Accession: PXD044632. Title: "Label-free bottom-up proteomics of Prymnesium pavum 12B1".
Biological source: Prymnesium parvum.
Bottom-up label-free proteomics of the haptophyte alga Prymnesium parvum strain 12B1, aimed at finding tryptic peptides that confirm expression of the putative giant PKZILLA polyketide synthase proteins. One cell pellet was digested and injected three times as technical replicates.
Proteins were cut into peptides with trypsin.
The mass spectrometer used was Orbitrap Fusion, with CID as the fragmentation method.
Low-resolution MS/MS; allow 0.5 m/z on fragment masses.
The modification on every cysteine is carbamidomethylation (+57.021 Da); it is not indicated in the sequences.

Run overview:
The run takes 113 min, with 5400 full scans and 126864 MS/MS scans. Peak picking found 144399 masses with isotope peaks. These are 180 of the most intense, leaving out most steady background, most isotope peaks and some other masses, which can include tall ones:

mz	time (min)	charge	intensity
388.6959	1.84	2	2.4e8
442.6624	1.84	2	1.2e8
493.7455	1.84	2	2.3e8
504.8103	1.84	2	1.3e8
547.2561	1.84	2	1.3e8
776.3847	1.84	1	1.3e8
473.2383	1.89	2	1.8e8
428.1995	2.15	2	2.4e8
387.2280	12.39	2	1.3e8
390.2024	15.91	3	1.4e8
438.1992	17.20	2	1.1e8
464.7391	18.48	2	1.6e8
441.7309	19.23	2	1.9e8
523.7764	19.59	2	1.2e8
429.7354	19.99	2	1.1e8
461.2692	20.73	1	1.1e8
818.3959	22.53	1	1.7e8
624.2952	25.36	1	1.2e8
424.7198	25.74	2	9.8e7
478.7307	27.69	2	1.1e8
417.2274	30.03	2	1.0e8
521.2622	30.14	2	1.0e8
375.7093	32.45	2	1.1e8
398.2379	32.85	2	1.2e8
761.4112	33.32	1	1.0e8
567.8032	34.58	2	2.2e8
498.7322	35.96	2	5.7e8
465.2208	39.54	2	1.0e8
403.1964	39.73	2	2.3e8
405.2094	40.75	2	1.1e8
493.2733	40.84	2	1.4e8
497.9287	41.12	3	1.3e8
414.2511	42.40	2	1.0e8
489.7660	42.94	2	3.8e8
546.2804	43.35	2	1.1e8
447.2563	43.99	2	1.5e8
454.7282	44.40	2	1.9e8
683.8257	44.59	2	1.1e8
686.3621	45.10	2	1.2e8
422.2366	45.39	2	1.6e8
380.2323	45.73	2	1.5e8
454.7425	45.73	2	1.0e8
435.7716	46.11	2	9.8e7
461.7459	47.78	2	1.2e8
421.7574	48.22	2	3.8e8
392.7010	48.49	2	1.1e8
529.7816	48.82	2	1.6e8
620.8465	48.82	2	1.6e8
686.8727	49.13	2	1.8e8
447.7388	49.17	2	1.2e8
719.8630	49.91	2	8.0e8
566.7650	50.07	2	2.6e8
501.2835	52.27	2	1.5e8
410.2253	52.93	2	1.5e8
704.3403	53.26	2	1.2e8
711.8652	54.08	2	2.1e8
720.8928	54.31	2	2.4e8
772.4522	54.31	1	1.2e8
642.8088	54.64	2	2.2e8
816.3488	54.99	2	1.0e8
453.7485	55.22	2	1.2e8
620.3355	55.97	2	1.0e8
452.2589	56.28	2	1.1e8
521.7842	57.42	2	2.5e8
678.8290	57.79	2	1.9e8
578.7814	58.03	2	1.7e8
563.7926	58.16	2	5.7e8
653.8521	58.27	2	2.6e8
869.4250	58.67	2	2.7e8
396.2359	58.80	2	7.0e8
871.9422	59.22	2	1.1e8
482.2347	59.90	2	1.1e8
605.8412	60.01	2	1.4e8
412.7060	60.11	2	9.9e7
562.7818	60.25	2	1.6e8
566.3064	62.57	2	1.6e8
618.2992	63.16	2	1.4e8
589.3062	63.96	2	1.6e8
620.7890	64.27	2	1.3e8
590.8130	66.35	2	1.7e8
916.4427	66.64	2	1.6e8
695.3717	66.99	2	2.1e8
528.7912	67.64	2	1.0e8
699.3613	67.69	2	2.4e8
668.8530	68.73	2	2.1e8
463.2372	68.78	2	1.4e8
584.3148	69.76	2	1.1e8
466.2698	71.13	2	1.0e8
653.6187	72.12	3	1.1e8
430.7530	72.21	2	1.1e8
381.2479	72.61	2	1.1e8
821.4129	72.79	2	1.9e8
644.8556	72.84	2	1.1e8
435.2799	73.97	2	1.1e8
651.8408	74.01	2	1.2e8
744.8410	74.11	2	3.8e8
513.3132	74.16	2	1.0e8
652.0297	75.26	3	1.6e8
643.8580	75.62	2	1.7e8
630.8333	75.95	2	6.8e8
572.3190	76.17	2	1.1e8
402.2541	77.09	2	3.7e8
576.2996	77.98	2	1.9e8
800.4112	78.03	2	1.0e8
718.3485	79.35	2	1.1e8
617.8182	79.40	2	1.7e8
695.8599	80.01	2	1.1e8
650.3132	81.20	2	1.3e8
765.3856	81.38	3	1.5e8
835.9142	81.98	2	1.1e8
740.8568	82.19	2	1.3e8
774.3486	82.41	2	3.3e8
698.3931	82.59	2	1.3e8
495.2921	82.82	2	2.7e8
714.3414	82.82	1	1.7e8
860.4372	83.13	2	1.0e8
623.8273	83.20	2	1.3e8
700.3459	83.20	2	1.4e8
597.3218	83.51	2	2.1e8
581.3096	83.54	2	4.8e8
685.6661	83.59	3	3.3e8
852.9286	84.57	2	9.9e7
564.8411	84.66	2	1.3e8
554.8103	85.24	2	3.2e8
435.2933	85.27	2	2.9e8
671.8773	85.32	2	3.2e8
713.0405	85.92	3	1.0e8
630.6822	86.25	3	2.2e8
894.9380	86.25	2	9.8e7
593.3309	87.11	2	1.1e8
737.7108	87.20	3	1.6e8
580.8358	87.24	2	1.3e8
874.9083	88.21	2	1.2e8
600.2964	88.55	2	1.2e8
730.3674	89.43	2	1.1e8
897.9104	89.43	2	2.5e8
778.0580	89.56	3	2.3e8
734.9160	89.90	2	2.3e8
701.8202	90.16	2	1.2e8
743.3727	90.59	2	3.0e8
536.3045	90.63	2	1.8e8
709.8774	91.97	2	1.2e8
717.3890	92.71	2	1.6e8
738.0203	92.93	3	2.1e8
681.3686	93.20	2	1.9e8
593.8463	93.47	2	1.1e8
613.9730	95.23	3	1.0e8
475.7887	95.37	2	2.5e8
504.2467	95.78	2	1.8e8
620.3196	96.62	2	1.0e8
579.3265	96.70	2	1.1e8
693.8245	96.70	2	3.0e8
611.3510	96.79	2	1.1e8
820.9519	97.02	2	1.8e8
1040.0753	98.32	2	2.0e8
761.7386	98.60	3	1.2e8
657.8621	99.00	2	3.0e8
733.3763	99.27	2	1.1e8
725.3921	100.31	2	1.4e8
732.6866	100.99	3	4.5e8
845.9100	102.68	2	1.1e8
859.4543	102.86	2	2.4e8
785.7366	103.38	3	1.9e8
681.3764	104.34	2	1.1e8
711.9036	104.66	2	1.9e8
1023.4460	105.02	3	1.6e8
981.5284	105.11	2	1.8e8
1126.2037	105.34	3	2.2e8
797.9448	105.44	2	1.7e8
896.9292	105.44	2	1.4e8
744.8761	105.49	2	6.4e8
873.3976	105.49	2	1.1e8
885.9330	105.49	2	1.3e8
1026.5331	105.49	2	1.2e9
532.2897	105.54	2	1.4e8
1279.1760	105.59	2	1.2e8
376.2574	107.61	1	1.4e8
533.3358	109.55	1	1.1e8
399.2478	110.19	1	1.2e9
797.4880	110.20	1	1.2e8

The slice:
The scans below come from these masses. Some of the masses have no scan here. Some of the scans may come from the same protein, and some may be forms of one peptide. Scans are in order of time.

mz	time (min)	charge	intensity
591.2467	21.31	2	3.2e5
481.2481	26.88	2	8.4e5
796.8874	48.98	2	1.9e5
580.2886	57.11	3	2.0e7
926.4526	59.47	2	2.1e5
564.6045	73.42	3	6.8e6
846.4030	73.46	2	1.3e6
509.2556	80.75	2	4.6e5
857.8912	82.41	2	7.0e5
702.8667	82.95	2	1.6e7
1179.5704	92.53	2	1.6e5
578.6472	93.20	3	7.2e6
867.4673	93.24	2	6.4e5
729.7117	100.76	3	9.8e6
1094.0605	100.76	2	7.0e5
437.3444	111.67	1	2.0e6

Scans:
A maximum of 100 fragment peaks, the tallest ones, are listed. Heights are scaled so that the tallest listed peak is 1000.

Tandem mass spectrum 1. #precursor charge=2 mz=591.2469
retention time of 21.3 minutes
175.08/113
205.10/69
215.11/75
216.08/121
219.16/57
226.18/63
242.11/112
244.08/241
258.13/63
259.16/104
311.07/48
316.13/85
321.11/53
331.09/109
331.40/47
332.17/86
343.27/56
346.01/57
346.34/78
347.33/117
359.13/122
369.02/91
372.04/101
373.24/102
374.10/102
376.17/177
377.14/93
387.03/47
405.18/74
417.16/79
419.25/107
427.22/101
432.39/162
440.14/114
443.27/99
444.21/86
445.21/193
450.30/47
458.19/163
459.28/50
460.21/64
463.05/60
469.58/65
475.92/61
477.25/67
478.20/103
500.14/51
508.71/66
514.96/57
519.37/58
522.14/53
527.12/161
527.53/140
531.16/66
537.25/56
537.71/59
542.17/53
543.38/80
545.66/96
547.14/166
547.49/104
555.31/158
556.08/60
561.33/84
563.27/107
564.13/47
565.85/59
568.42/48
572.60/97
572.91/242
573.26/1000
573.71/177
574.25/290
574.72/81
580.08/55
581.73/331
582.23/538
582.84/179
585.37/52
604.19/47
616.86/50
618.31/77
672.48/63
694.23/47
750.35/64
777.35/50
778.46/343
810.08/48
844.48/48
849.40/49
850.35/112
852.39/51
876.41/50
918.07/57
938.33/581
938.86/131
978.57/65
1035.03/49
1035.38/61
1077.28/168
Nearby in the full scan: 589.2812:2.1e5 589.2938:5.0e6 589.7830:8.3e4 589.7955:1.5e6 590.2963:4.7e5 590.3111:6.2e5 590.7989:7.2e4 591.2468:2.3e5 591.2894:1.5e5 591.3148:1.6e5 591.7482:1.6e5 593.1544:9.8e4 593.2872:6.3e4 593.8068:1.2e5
Fragment assignments:
331.09	y3 +LAK
432.39	y4 +T
561.33	y5 +E
618.31	y6 +G
778.46	y7 +C
938.33	y8 +C
244.08	b2 +NE
750.35	b6
1035.38	b9 +TLA
543.38	y5-H2O
226.18	b2-H2O
387.03	b3-NH3
547.14	b4-NH3
604.19	b5-NH3
216.08	a2
376.17	a3
582.23	precursor-H2O++
Candidates:
- NECCGETLAK	0.99
From: Solute-binding protein family 3/N-terminal domain-containing protein (AB1Y20_008719, A0AB34ISB2)

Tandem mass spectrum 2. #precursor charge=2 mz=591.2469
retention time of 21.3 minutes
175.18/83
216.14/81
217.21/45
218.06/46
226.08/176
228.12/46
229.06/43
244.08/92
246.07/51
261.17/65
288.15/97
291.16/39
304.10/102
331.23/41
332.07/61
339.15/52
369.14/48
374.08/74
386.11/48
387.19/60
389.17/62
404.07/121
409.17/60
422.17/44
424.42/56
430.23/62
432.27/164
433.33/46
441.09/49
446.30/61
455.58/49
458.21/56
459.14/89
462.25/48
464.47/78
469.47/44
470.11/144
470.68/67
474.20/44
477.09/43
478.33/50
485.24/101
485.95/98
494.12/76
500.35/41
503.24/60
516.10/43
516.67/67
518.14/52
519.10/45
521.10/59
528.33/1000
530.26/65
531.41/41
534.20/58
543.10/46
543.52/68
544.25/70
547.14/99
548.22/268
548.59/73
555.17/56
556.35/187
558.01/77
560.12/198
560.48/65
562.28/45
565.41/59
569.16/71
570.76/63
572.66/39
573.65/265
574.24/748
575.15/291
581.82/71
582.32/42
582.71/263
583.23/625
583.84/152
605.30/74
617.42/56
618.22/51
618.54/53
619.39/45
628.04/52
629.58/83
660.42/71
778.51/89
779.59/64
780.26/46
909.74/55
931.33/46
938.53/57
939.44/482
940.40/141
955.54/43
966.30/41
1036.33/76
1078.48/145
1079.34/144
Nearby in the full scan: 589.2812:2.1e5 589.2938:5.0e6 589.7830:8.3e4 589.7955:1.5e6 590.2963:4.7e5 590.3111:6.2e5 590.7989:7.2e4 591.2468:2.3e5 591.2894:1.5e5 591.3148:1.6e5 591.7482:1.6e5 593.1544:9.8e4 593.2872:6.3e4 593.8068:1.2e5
The same precursor as scan 1 and at about the same time. Shared peaks include that scan's b2, y3, y4, y7 and y8.
Fragment assignments:
218.06	y2 +AK
331.23	y3 +L
432.27	y4 +T
778.51	y7 +CGE
938.53	y8 +C
244.08	b2 +NE
404.07	b3 +C
544.25	y5-NH3
226.08	b2-H2O
386.11	b3-H2O
387.19	b3-NH3
547.14	b4-NH3
216.14	a2
583.23	precursor-NH3++
433.33	y4 isotope
Candidates:
- NECCGETLAK	0.90
From: Solute-binding protein family 3/N-terminal domain-containing protein (AB1Y20_008719, A0AB34ISB2)

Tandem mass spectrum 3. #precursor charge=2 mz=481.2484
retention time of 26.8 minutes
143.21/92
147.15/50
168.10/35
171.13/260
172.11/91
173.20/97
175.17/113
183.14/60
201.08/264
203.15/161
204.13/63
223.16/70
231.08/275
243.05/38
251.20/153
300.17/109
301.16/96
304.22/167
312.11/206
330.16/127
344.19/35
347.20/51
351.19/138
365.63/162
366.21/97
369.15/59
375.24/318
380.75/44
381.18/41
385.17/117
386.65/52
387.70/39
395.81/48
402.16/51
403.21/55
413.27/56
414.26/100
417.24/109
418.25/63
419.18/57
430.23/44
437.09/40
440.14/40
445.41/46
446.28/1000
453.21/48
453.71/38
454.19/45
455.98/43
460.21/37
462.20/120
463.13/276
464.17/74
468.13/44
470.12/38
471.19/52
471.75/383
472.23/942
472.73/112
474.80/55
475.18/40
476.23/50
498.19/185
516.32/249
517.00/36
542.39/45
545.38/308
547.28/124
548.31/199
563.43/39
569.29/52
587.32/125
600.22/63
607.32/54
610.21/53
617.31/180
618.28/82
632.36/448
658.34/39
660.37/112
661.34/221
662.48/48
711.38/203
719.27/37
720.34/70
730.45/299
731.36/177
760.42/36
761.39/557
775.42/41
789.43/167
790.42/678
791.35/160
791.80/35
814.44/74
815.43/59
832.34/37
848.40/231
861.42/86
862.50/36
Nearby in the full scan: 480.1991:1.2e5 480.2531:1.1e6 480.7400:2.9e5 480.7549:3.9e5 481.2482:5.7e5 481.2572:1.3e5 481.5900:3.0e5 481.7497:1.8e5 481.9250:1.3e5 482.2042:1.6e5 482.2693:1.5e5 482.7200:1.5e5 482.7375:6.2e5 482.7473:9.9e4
Fragment assignments:
175.17	y1 +R
304.22	y2 +E
375.24	y3 +A
446.28	y4 +A
545.38	y5 +V
632.36	y6 +S
761.39	y7 +E
848.40	y8 +S
201.08	b2 +IS
330.16	b3 +E
417.24	b4 +S
516.32	b5 +V
587.32	b6 +A
658.34	b7 +A
183.14	b2-H2O
312.11	b3-H2O
569.29	b6-H2O
173.20	a2
472.23	precursor-H2O++
Candidates:
- ISESVAAER	0.99
From: LamG-like jellyroll fold domain-containing protein (AB1Y20_022121, A0AB34JEY6)

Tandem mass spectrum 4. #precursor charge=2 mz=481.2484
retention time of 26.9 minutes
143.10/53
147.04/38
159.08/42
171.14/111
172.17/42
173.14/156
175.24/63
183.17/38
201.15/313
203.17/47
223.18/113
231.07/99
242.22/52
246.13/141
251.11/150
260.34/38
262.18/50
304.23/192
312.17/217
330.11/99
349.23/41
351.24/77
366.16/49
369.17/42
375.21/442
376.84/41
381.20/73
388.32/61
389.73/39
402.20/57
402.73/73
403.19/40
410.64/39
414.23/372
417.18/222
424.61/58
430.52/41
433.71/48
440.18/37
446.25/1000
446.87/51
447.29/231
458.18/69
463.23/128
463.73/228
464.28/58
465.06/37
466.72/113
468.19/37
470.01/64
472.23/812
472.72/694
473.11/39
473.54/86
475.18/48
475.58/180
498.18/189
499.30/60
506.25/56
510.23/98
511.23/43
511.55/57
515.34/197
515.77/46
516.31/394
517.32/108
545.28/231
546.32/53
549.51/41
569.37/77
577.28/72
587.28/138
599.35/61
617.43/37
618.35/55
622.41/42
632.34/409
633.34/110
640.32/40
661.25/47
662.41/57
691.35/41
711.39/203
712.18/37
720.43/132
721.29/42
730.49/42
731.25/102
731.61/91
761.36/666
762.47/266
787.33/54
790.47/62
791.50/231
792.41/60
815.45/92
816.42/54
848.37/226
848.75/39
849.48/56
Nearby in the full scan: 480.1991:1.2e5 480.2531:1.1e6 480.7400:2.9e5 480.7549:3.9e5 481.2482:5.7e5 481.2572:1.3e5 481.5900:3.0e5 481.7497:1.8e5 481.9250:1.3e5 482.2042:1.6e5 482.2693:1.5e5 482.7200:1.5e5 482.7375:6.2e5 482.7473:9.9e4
The same precursor as scan 3 and at about the same time. Recurring here: scan 3's y1, y2, y3, y4, y5, y6, y7 and y8.
Fragment assignments:
175.24	y1 +R
304.23	y2 +E
375.21	y3 +A
446.25	y4 +A
545.28	y5 +V
632.34	y6 +S
761.36	y7 +E
848.37	y8 +S
201.15	b2 +IS
330.11	b3 +E
417.18	b4 +S
516.31	b5 +V
587.28	b6 +A
787.33	b8 +AE
183.17	b2-H2O
312.17	b3-H2O
498.18	b5-H2O
569.37	b6-H2O
640.32	b7-H2O
173.14	a2
472.23	precursor-H2O++
499.30	b5-H2O isotope
517.32	b5 isotope
546.32	y5 isotope
633.34	y6 isotope
762.47	y7 isotope
Candidates:
- ISESVAAER	0.99
From: LamG-like jellyroll fold domain-containing protein (AB1Y20_022121, A0AB34JEY6)

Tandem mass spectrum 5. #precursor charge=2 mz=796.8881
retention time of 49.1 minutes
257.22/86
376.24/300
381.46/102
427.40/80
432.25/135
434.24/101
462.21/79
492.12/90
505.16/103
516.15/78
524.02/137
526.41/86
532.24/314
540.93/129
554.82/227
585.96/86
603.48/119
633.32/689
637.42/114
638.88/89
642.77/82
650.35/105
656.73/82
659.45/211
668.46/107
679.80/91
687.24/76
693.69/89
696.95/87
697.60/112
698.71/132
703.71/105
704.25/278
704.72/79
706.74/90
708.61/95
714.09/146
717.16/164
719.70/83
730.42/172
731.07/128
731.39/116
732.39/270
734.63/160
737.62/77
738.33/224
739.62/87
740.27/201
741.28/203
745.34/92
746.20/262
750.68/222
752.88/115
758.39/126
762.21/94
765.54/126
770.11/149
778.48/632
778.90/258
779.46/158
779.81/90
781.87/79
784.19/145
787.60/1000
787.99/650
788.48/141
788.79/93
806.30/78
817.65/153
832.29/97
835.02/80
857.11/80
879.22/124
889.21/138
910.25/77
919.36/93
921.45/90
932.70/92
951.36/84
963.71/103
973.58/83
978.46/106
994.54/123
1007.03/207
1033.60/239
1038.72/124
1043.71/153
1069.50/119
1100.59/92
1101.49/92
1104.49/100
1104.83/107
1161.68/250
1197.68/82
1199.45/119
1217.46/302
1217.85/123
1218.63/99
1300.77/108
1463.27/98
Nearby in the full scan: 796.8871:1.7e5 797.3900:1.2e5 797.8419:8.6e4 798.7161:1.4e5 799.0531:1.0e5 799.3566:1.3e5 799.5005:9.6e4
Fragment assignments:
376.24	y3 +TQK
532.24	y5 +GV
633.32	y6 +T
704.25	y7 +A
1033.60	y10 +TDL
1104.49	y11 +A
1161.68	y12 +G
432.25	b4
889.21	b9
1217.46	b13
257.22	y2-H2O
687.24	y7-NH3
1199.45	b13-H2O
787.60	precursor-H2O++
Candidates:
- STDQGATDLATGVTQK	0.99
From: Procollagen-proline 4-dioxygenase (AB1Y20_004292, A0AB34IW97)

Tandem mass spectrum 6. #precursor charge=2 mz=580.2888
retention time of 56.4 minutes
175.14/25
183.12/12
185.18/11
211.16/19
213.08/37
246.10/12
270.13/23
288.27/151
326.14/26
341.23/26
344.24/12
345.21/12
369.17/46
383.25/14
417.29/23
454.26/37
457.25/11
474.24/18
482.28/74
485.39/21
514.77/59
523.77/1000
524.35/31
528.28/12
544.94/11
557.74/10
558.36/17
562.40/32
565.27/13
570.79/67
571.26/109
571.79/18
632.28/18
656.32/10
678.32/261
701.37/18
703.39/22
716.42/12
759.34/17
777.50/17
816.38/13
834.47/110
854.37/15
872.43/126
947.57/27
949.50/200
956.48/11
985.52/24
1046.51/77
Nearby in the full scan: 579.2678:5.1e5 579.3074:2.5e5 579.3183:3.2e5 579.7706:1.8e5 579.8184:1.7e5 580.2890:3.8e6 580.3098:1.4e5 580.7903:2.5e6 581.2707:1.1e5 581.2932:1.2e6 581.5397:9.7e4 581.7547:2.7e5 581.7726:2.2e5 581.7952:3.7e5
Fragment assignments:
175.14	y1 +R
288.27	y2 +I
417.29	y3 +E
678.32	y5 +TC
834.47	y7 +GV
949.50	y8 +D
1046.51	y9 +P
523.77	y9++
326.14	b3 +IPD
482.28	b5 +GV
872.43	b8 +TCE
985.52	b9 +I
270.13	y2-H2O
514.77	y9-H2O++
454.26	a5
571.26	precursor-H2O++
Candidates:
- IPDGVTCEIR	0.99
From: Large ribosomal subunit protein uL6 alpha-beta domain-containing protein (AB1Y20_003292, A0AB34JEE3)

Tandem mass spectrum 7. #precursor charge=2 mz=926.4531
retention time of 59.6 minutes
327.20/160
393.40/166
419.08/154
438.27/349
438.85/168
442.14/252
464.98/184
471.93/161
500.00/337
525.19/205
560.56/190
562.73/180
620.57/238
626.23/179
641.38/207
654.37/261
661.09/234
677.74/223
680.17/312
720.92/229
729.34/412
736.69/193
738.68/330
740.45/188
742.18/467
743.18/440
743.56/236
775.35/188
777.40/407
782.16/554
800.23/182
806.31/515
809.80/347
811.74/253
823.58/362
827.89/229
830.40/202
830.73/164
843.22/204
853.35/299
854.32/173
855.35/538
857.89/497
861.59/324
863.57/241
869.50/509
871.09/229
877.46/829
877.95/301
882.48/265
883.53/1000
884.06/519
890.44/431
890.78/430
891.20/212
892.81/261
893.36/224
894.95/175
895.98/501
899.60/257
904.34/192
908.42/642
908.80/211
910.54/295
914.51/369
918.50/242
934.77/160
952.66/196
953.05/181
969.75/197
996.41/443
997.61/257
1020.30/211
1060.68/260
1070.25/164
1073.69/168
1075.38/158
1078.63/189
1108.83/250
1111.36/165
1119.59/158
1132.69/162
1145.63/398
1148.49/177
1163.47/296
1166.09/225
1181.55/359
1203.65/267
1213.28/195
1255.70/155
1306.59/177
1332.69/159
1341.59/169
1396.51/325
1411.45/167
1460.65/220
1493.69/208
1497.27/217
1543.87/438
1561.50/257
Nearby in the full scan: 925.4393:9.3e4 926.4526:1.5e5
Fragment assignments:
419.08	y5
883.53	y9
996.41	y10 +I
562.73	y11++ +Q
1181.55	y12 +G
1396.51	y14 +SQ
1132.69	b11
1203.65	b12 +A
438.27	b5-H2O
525.19	b6-H2O
654.37	b7-NH3
997.61	y10 isotope
Candidates:
- VVSVASQGQIYADDGAGSK	0.90
From: Uncharacterized protein (AB1Y20_005424, A0AB34J5Y3)

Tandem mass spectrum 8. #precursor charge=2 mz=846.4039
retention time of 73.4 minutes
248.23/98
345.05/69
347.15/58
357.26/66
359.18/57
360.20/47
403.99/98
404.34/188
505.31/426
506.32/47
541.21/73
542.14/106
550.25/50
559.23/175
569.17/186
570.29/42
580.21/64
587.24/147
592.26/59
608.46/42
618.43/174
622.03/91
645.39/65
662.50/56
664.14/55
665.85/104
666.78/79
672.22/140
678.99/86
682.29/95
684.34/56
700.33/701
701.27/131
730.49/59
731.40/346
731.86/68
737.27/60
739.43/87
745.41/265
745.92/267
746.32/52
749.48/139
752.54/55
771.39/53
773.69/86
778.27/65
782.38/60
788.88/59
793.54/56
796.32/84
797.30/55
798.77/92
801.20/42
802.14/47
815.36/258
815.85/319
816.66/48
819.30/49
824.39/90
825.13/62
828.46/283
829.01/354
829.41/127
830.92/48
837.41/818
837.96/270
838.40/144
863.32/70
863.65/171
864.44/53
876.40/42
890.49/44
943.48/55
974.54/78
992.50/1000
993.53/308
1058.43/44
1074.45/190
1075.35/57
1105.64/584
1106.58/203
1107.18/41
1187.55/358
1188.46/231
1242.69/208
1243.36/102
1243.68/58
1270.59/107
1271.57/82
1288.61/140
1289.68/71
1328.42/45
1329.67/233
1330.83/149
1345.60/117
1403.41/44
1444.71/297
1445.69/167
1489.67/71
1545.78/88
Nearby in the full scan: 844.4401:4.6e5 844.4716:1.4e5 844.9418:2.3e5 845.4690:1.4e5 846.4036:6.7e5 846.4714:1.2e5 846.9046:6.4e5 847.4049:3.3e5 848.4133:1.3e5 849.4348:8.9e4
Fragment assignments:
248.23	y2 +TK
347.15	y3 +V
404.34	y4 +G
505.31	y5 +T
618.43	y6 +I
749.48	y7 +M
992.50	y9 +EN
1105.64	y10 +I
1242.69	y11 +H
622.03	y11++
1329.67	y12 +S
1489.67	y13 +C
745.41	y13++
587.24	b5
700.33	b6 +I
829.41	b7 +E
943.48	b8 +N
1074.45	b9 +M
1187.55	b10 +I
1288.61	b11 +T
1345.60	b12 +G
1444.71	b13 +V
1545.78	b14 +T
974.54	y9-H2O
345.05	b3-H2O
569.17	b5-H2O
682.29	b6-H2O
1270.59	b11-H2O
559.23	a5
837.41	precursor-H2O++
506.32	y5 isotope
570.29	b5-H2O isotope
701.27	b6 isotope
993.53	y9 isotope
1075.35	b9 isotope
1106.58	y10 isotope
1188.46	b10 isotope
1289.68	b11 isotope
1330.83	y12 isotope
1445.69	b13 isotope
Candidates:
- TTCSHIENMITGVTK	0.99
From: Large ribosomal subunit protein uL6 alpha-beta domain-containing protein (AB1Y20_003292, A0AB34JEE3)

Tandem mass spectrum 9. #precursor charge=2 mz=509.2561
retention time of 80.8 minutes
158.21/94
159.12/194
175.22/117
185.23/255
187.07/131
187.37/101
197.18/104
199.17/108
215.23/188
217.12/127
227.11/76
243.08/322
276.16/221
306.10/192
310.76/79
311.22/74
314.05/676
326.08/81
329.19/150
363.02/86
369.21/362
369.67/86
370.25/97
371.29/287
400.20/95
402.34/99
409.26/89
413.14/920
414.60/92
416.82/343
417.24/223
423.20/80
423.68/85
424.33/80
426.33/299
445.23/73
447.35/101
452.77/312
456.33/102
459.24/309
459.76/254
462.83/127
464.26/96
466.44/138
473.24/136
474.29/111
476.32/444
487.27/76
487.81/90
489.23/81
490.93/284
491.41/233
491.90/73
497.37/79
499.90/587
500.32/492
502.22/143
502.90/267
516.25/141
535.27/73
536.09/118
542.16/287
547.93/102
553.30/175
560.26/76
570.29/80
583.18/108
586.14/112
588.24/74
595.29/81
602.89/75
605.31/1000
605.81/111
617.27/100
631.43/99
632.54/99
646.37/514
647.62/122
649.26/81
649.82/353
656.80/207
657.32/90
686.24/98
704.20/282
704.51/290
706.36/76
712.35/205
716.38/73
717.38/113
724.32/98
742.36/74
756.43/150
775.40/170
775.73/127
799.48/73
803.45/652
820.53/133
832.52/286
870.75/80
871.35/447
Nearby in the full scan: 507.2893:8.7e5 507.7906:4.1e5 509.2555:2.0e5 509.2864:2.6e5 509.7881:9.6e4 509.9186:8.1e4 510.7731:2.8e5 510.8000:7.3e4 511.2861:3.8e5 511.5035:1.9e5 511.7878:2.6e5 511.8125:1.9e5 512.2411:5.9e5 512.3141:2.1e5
Fragment assignments:
276.16	y2 +EK
476.32	y4 +SL
605.31	y5 +E
775.40	y7 +AV
452.77	y8++ +E
243.08	b2 +[+42.0106]-AE
314.05	b3 +A
413.14	b4 +V
542.16	b5 +E
742.36	b7 +SL
871.35	b8 +E
588.24	y5-NH3
724.32	b7-H2O
499.90	precursor-H2O++
Candidates:
- [+42.0106]-AEAVESLEK	0.99
From: J domain-containing protein (AB1Y20_002474, A0AB34JBG3)

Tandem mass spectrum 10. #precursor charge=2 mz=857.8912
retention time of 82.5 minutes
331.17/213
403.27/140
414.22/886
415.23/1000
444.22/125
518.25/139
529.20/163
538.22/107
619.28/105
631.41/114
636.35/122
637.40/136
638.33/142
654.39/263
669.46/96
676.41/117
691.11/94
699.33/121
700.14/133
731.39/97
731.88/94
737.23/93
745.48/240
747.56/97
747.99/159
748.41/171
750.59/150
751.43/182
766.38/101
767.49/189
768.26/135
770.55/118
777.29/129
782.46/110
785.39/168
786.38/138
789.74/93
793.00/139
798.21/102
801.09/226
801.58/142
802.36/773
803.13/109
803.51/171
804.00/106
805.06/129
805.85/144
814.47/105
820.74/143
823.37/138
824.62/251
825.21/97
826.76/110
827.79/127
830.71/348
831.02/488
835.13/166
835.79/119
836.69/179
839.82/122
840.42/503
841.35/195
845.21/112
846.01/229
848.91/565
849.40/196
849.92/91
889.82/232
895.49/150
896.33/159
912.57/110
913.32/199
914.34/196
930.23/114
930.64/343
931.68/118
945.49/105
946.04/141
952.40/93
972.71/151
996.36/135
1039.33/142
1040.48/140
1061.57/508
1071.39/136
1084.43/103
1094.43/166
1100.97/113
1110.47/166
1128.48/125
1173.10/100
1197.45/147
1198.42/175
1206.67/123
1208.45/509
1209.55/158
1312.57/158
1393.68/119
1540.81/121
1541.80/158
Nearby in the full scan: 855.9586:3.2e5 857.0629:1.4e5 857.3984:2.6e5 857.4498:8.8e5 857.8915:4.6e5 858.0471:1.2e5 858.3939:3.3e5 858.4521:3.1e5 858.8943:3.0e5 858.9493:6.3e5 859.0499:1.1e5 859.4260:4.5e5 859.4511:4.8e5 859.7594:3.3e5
Fragment assignments:
403.27	y3 +EVR
518.25	y4 +D
631.41	y5 +L
745.48	y6 +N
802.36	y7 +G
930.64	y8 +Q
1061.57	y9 +M
1208.45	y10 +F
1393.68	y12 +GQ
747.99	y13++ +T
654.39	b6
785.39	b7 +M
913.32	b8 +Q
1084.43	b10 +GN
1197.45	b11 +L
1312.57	b12 +D
1540.81	b14 +EV
636.35	b6-H2O
637.40	b6-NH3
895.49	b8-H2O
896.33	b8-NH3
952.40	b9-H2O
848.91	precursor-H2O++
931.68	y8 isotope
1209.55	y10 isotope
Candidates:
- GYTGQFMQGNLDEVR	0.99
From: LamG-like jellyroll fold domain-containing protein (AB1Y20_022121, A0AB34JEY6)

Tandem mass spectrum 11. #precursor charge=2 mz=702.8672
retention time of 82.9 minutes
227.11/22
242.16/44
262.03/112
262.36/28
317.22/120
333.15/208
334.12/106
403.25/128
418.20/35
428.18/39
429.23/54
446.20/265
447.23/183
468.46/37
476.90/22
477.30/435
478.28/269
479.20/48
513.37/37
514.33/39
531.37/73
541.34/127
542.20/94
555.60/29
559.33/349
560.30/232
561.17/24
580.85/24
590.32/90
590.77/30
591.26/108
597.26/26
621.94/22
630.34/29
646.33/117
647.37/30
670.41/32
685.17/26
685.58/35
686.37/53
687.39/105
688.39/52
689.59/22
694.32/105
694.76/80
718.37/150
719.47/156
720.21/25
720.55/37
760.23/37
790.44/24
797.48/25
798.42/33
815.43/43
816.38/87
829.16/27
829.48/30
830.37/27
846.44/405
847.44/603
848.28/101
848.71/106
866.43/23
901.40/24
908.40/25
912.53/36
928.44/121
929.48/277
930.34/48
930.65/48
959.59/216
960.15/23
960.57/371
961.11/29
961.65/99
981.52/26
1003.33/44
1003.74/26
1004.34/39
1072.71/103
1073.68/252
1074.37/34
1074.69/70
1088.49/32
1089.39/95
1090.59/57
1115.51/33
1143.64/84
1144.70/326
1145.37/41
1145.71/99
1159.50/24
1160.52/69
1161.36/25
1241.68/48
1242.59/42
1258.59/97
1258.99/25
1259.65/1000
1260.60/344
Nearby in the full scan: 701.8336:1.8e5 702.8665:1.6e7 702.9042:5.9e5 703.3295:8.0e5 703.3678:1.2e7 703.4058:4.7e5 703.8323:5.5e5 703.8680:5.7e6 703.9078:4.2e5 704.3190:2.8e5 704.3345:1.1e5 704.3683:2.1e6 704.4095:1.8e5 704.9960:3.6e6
Fragment assignments:
317.22	y3 +AVK
477.30	y4 +C
590.32	y5 +I
718.37	y6 +Q
846.44	y7 +Q
959.59	y8 +I
1072.71	y9 +L
1143.64	y10 +A
262.03	b2 +TC
333.15	b3 +A
446.20	b4 +L
559.33	b5 +I
687.39	b6 +Q
815.43	b7 +Q
928.44	b8 +I
1088.49	b9 +C
1159.50	b10 +A
1258.59	b11 +V
829.48	y7-NH3
428.18	b4-H2O
541.34	b5-H2O
670.41	b6-NH3
797.48	b7-H2O
798.42	b7-NH3
1241.68	b11-NH3
418.20	a4
531.37	a5
688.39	b6 isotope
1242.59	b11-NH3 isotope
Candidates:
- TCALIQQICAVK	0.99
From: Large ribosomal subunit protein uL6 alpha-beta domain-containing protein (AB1Y20_003292, A0AB34JEE3)

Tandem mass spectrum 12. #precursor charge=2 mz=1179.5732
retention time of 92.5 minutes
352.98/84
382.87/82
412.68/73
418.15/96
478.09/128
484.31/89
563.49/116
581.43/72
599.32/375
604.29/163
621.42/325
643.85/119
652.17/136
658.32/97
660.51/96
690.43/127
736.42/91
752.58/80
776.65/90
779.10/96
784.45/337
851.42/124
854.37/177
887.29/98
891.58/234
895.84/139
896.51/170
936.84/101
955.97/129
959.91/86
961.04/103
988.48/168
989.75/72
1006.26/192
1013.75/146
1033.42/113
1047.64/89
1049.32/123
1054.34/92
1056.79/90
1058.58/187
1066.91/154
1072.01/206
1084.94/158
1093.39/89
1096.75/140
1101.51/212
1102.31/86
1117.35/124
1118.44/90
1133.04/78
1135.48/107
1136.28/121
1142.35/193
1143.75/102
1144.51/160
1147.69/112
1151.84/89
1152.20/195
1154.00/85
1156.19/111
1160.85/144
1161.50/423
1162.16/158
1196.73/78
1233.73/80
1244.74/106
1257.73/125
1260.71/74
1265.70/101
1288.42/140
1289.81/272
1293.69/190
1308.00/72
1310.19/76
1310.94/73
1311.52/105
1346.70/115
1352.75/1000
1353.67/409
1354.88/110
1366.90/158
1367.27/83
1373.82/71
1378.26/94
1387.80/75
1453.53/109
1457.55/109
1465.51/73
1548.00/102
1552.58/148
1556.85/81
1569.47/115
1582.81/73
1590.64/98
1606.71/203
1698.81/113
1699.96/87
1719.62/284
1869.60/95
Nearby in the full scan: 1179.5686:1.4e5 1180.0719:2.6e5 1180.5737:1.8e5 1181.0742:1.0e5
Fragment assignments:
621.42	y5
784.45	y6 +Y
1013.75	y8 +ND
1352.75	y11 +PEI
1698.81	y15
1136.28	y21++
660.51	b7
604.29	y5-NH3
988.48	b11-H2O
1556.85	b16-H2O
1353.67	y11 isotope
1699.96	y15 isotope
Candidates:
- SSIVTATSTGTPEINDYPFTTR	0.80
- another sequence or form	0.20
From: Nucleolar GTP-binding protein 1 (AB1Y20_021532, A0AB34JMB1), if the peptide is right

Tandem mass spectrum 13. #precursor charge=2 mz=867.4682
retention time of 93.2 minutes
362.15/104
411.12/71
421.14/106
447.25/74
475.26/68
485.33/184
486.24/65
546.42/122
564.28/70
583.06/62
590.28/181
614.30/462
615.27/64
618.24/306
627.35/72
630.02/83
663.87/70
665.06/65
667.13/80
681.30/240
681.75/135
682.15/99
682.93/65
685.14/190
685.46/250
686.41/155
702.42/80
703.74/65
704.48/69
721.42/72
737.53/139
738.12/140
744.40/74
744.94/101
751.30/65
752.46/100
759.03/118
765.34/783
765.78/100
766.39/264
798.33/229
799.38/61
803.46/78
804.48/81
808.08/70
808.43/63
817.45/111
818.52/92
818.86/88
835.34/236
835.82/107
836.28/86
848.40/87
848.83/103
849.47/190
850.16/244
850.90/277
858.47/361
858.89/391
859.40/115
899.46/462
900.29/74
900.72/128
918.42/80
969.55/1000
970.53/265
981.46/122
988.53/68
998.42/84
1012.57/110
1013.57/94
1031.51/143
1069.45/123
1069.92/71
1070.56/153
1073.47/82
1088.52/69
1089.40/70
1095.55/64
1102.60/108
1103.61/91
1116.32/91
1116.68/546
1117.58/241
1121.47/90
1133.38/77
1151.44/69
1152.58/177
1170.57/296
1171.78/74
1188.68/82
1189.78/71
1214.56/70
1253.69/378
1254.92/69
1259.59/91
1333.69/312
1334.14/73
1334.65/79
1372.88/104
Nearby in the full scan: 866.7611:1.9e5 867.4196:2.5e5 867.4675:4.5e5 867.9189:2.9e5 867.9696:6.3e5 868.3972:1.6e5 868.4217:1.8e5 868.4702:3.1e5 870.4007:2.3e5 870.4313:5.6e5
Fragment assignments:
362.15	y3 +TNK
475.26	y4 +L
546.42	y5 +A
969.55	y9
485.33	y9++
1116.68	y10 +F
1253.69	y11 +H
744.40	y13++ +YA
618.24	b5
765.34	b6 +F
1089.40	b9 +PIN
1188.68	b10 +V
1259.59	b11 +A
1170.57	b10-H2O
590.28	a5
858.89	precursor-H2O++
970.53	y9 isotope
1117.58	y10 isotope
1189.78	b10 isotope
Candidates:
- FVYAHFPINVALTNK	0.99
From: Large ribosomal subunit protein uL6 alpha-beta domain-containing protein (AB1Y20_003292, A0AB34JEE3)

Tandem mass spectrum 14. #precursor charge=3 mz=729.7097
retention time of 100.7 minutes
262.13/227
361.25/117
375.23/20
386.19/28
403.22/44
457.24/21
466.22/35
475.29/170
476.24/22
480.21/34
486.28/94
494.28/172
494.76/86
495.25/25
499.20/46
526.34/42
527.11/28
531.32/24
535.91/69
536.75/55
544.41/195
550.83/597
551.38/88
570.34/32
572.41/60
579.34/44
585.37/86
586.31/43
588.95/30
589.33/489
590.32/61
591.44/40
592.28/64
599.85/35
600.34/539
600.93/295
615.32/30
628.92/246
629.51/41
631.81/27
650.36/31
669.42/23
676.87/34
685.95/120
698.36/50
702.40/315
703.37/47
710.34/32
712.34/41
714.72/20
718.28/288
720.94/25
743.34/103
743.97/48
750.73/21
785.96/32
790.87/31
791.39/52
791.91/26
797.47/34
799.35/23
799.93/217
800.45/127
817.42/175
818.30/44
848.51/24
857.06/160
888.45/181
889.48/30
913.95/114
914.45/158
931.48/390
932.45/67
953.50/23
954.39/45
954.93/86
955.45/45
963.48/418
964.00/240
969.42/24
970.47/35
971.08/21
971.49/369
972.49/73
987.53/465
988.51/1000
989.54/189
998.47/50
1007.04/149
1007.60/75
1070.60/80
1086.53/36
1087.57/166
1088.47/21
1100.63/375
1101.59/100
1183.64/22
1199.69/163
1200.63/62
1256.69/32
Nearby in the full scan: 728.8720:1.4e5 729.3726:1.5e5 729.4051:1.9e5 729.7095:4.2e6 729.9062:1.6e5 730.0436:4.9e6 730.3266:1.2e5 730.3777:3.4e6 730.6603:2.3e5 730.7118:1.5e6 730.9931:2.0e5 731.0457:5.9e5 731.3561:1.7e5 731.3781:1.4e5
Fragment assignments:
262.13	y2 +SR
361.25	y3 +V
475.29	y4 +N
589.33	y5 +N
702.40	y6 +I
817.42	y7 +D
931.48	y8 +N
988.51	y9 +G
1087.57	y10 +V
544.41	y10++
650.36	y12++ +VL
403.22	b4
531.32	b5 +K
888.45	b8 +DEI
987.53	b9 +V
494.28	b9++
1100.63	b10 +L
550.83	b10++
1199.69	b11 +V
600.34	b11++
1256.69	b12 +G
628.92	b12++
685.95	b13++ +N
743.34	b14++ +D
799.93	b15++ +I
857.06	b16++ +N
913.95	b17++ +N
963.48	b18++ +V
971.49	y9-NH3
1007.04	b19++ or y18++
476.24	y4 isotope
590.32	y5 isotope
703.37	y6 isotope
818.30	y7 isotope
889.48	b8 isotope
932.45	y8 isotope
972.49	y9-NH3 isotope
989.54	y9 isotope
1088.47	y10 isotope
1101.59	b10 isotope
Candidates:
- SSDIKDEIVLVGNDINNVSR	0.99
From: Large ribosomal subunit protein uL6 alpha-beta domain-containing protein (AB1Y20_003292, A0AB34JEE3)

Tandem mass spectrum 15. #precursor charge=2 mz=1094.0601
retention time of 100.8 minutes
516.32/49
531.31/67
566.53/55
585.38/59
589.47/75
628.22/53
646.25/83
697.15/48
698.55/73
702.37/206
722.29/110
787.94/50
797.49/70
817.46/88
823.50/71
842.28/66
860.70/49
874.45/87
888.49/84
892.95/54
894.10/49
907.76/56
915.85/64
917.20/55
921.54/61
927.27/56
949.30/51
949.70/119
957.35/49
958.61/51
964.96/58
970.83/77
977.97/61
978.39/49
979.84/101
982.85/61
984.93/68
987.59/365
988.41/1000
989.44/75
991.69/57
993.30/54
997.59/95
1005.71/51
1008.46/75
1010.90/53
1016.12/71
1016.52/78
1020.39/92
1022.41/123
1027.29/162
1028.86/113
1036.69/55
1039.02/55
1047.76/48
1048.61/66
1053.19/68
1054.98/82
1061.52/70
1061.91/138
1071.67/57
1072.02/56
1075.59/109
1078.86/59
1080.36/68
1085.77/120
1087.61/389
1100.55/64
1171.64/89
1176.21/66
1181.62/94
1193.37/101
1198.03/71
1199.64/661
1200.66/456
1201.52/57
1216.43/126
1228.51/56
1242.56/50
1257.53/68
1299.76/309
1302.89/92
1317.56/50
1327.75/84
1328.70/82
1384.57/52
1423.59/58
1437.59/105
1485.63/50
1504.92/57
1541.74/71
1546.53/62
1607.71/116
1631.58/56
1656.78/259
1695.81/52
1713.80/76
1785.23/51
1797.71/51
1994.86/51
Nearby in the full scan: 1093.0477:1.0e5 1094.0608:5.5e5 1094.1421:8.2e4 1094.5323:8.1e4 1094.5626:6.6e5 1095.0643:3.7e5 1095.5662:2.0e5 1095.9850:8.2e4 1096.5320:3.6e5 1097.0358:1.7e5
Same neutral mass as scan 14, in a different charge state and at about the same time. The peaks in common include scan 14's b9, b10, b11, y5, y6, y7, y9 and y10.
Fragment assignments:
589.47	y5
702.37	y6 +I
817.46	y7 +D
988.41	y9 +GN
1087.61	y10 +V
1200.66	y11 +L
1299.76	y12 +V
1541.74	y14 +EI
1656.78	y15 +D
892.95	y16++ +K
949.70	y17++ +I
531.31	b5
646.25	b6 +D
888.49	b8 +EI
987.59	b9 +V
1100.55	b10 +L
1199.64	b11 +V
1485.63	b14 +GND
628.22	b6-H2O
1181.62	b11-H2O
1695.81	b16-NH3
1171.64	a11
989.44	y9 isotope
1201.52	y11 isotope
Candidates:
- SSDIKDEIVLVGNDINNVSR	0.99
From: Large ribosomal subunit protein uL6 alpha-beta domain-containing protein (AB1Y20_003292, A0AB34JEE3)

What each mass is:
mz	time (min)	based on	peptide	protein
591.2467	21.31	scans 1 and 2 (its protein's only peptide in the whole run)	NECCGETLAK	Solute-binding protein family 3/N-terminal domain-containing protein (A0AB34ISB2) (rests on one peptide)
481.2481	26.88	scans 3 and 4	ISESVAAER	LamG-like jellyroll fold domain-containing protein (A0AB34JEY6)
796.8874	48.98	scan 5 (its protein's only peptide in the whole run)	STDQGATDLATGVTQK	Procollagen-proline 4-dioxygenase (A0AB34IW97) (rests on one peptide)
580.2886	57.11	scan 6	IPDGVTCEIR	Large ribosomal subunit protein uL6 alpha-beta domain-containing protein (A0AB34JEE3)
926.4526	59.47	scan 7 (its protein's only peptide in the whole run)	VVSVASQGQIYADDGAGSK	Uncharacterized protein (A0AB34J5Y3) (rests on one peptide)
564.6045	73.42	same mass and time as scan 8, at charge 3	TTCSHIENMITGVTK	Large ribosomal subunit protein uL6 alpha-beta domain-containing protein (A0AB34JEE3)
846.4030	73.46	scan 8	TTCSHIENMITGVTK	Large ribosomal subunit protein uL6 alpha-beta domain-containing protein (A0AB34JEE3)
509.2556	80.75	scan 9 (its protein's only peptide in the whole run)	[+42.0106]-AEAVESLEK	J domain-containing protein (A0AB34JBG3) (rests on one peptide)
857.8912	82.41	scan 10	GYTGQFMQGNLDEVR	LamG-like jellyroll fold domain-containing protein (A0AB34JEY6)
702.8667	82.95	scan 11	TCALIQQICAVK	Large ribosomal subunit protein uL6 alpha-beta domain-containing protein (A0AB34JEE3)
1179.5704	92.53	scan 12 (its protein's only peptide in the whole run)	SSIVTATSTGTPEINDYPFTTR (uncertain)	Nucleolar GTP-binding protein 1 (A0AB34JMB1), if the peptide is right (rests on one peptide)
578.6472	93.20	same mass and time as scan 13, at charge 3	FVYAHFPINVALTNK	Large ribosomal subunit protein uL6 alpha-beta domain-containing protein (A0AB34JEE3)
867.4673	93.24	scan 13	FVYAHFPINVALTNK	Large ribosomal subunit protein uL6 alpha-beta domain-containing protein (A0AB34JEE3)
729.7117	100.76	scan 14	SSDIKDEIVLVGNDINNVSR	Large ribosomal subunit protein uL6 alpha-beta domain-containing protein (A0AB34JEE3)
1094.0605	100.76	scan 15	SSDIKDEIVLVGNDINNVSR	Large ribosomal subunit protein uL6 alpha-beta domain-containing protein (A0AB34JEE3)
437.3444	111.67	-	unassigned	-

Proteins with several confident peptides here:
- Scans 3, 4 and 10: 2 peptides of LamG-like jellyroll fold domain-containing protein (AB1Y20_022121, A0AB34JEY6). These scans cover residues 55-63 and 206-220 of its 409 residues.
- Scans 6, 8, 11, 13, 14 and 15: 5 peptides of Large ribosomal subunit protein uL6 alpha-beta domain-containing protein (AB1Y20_003292, A0AB34JEE3). These scans cover residues 12-21, 70-84, 92-106 and 135-166 of its 188 residues.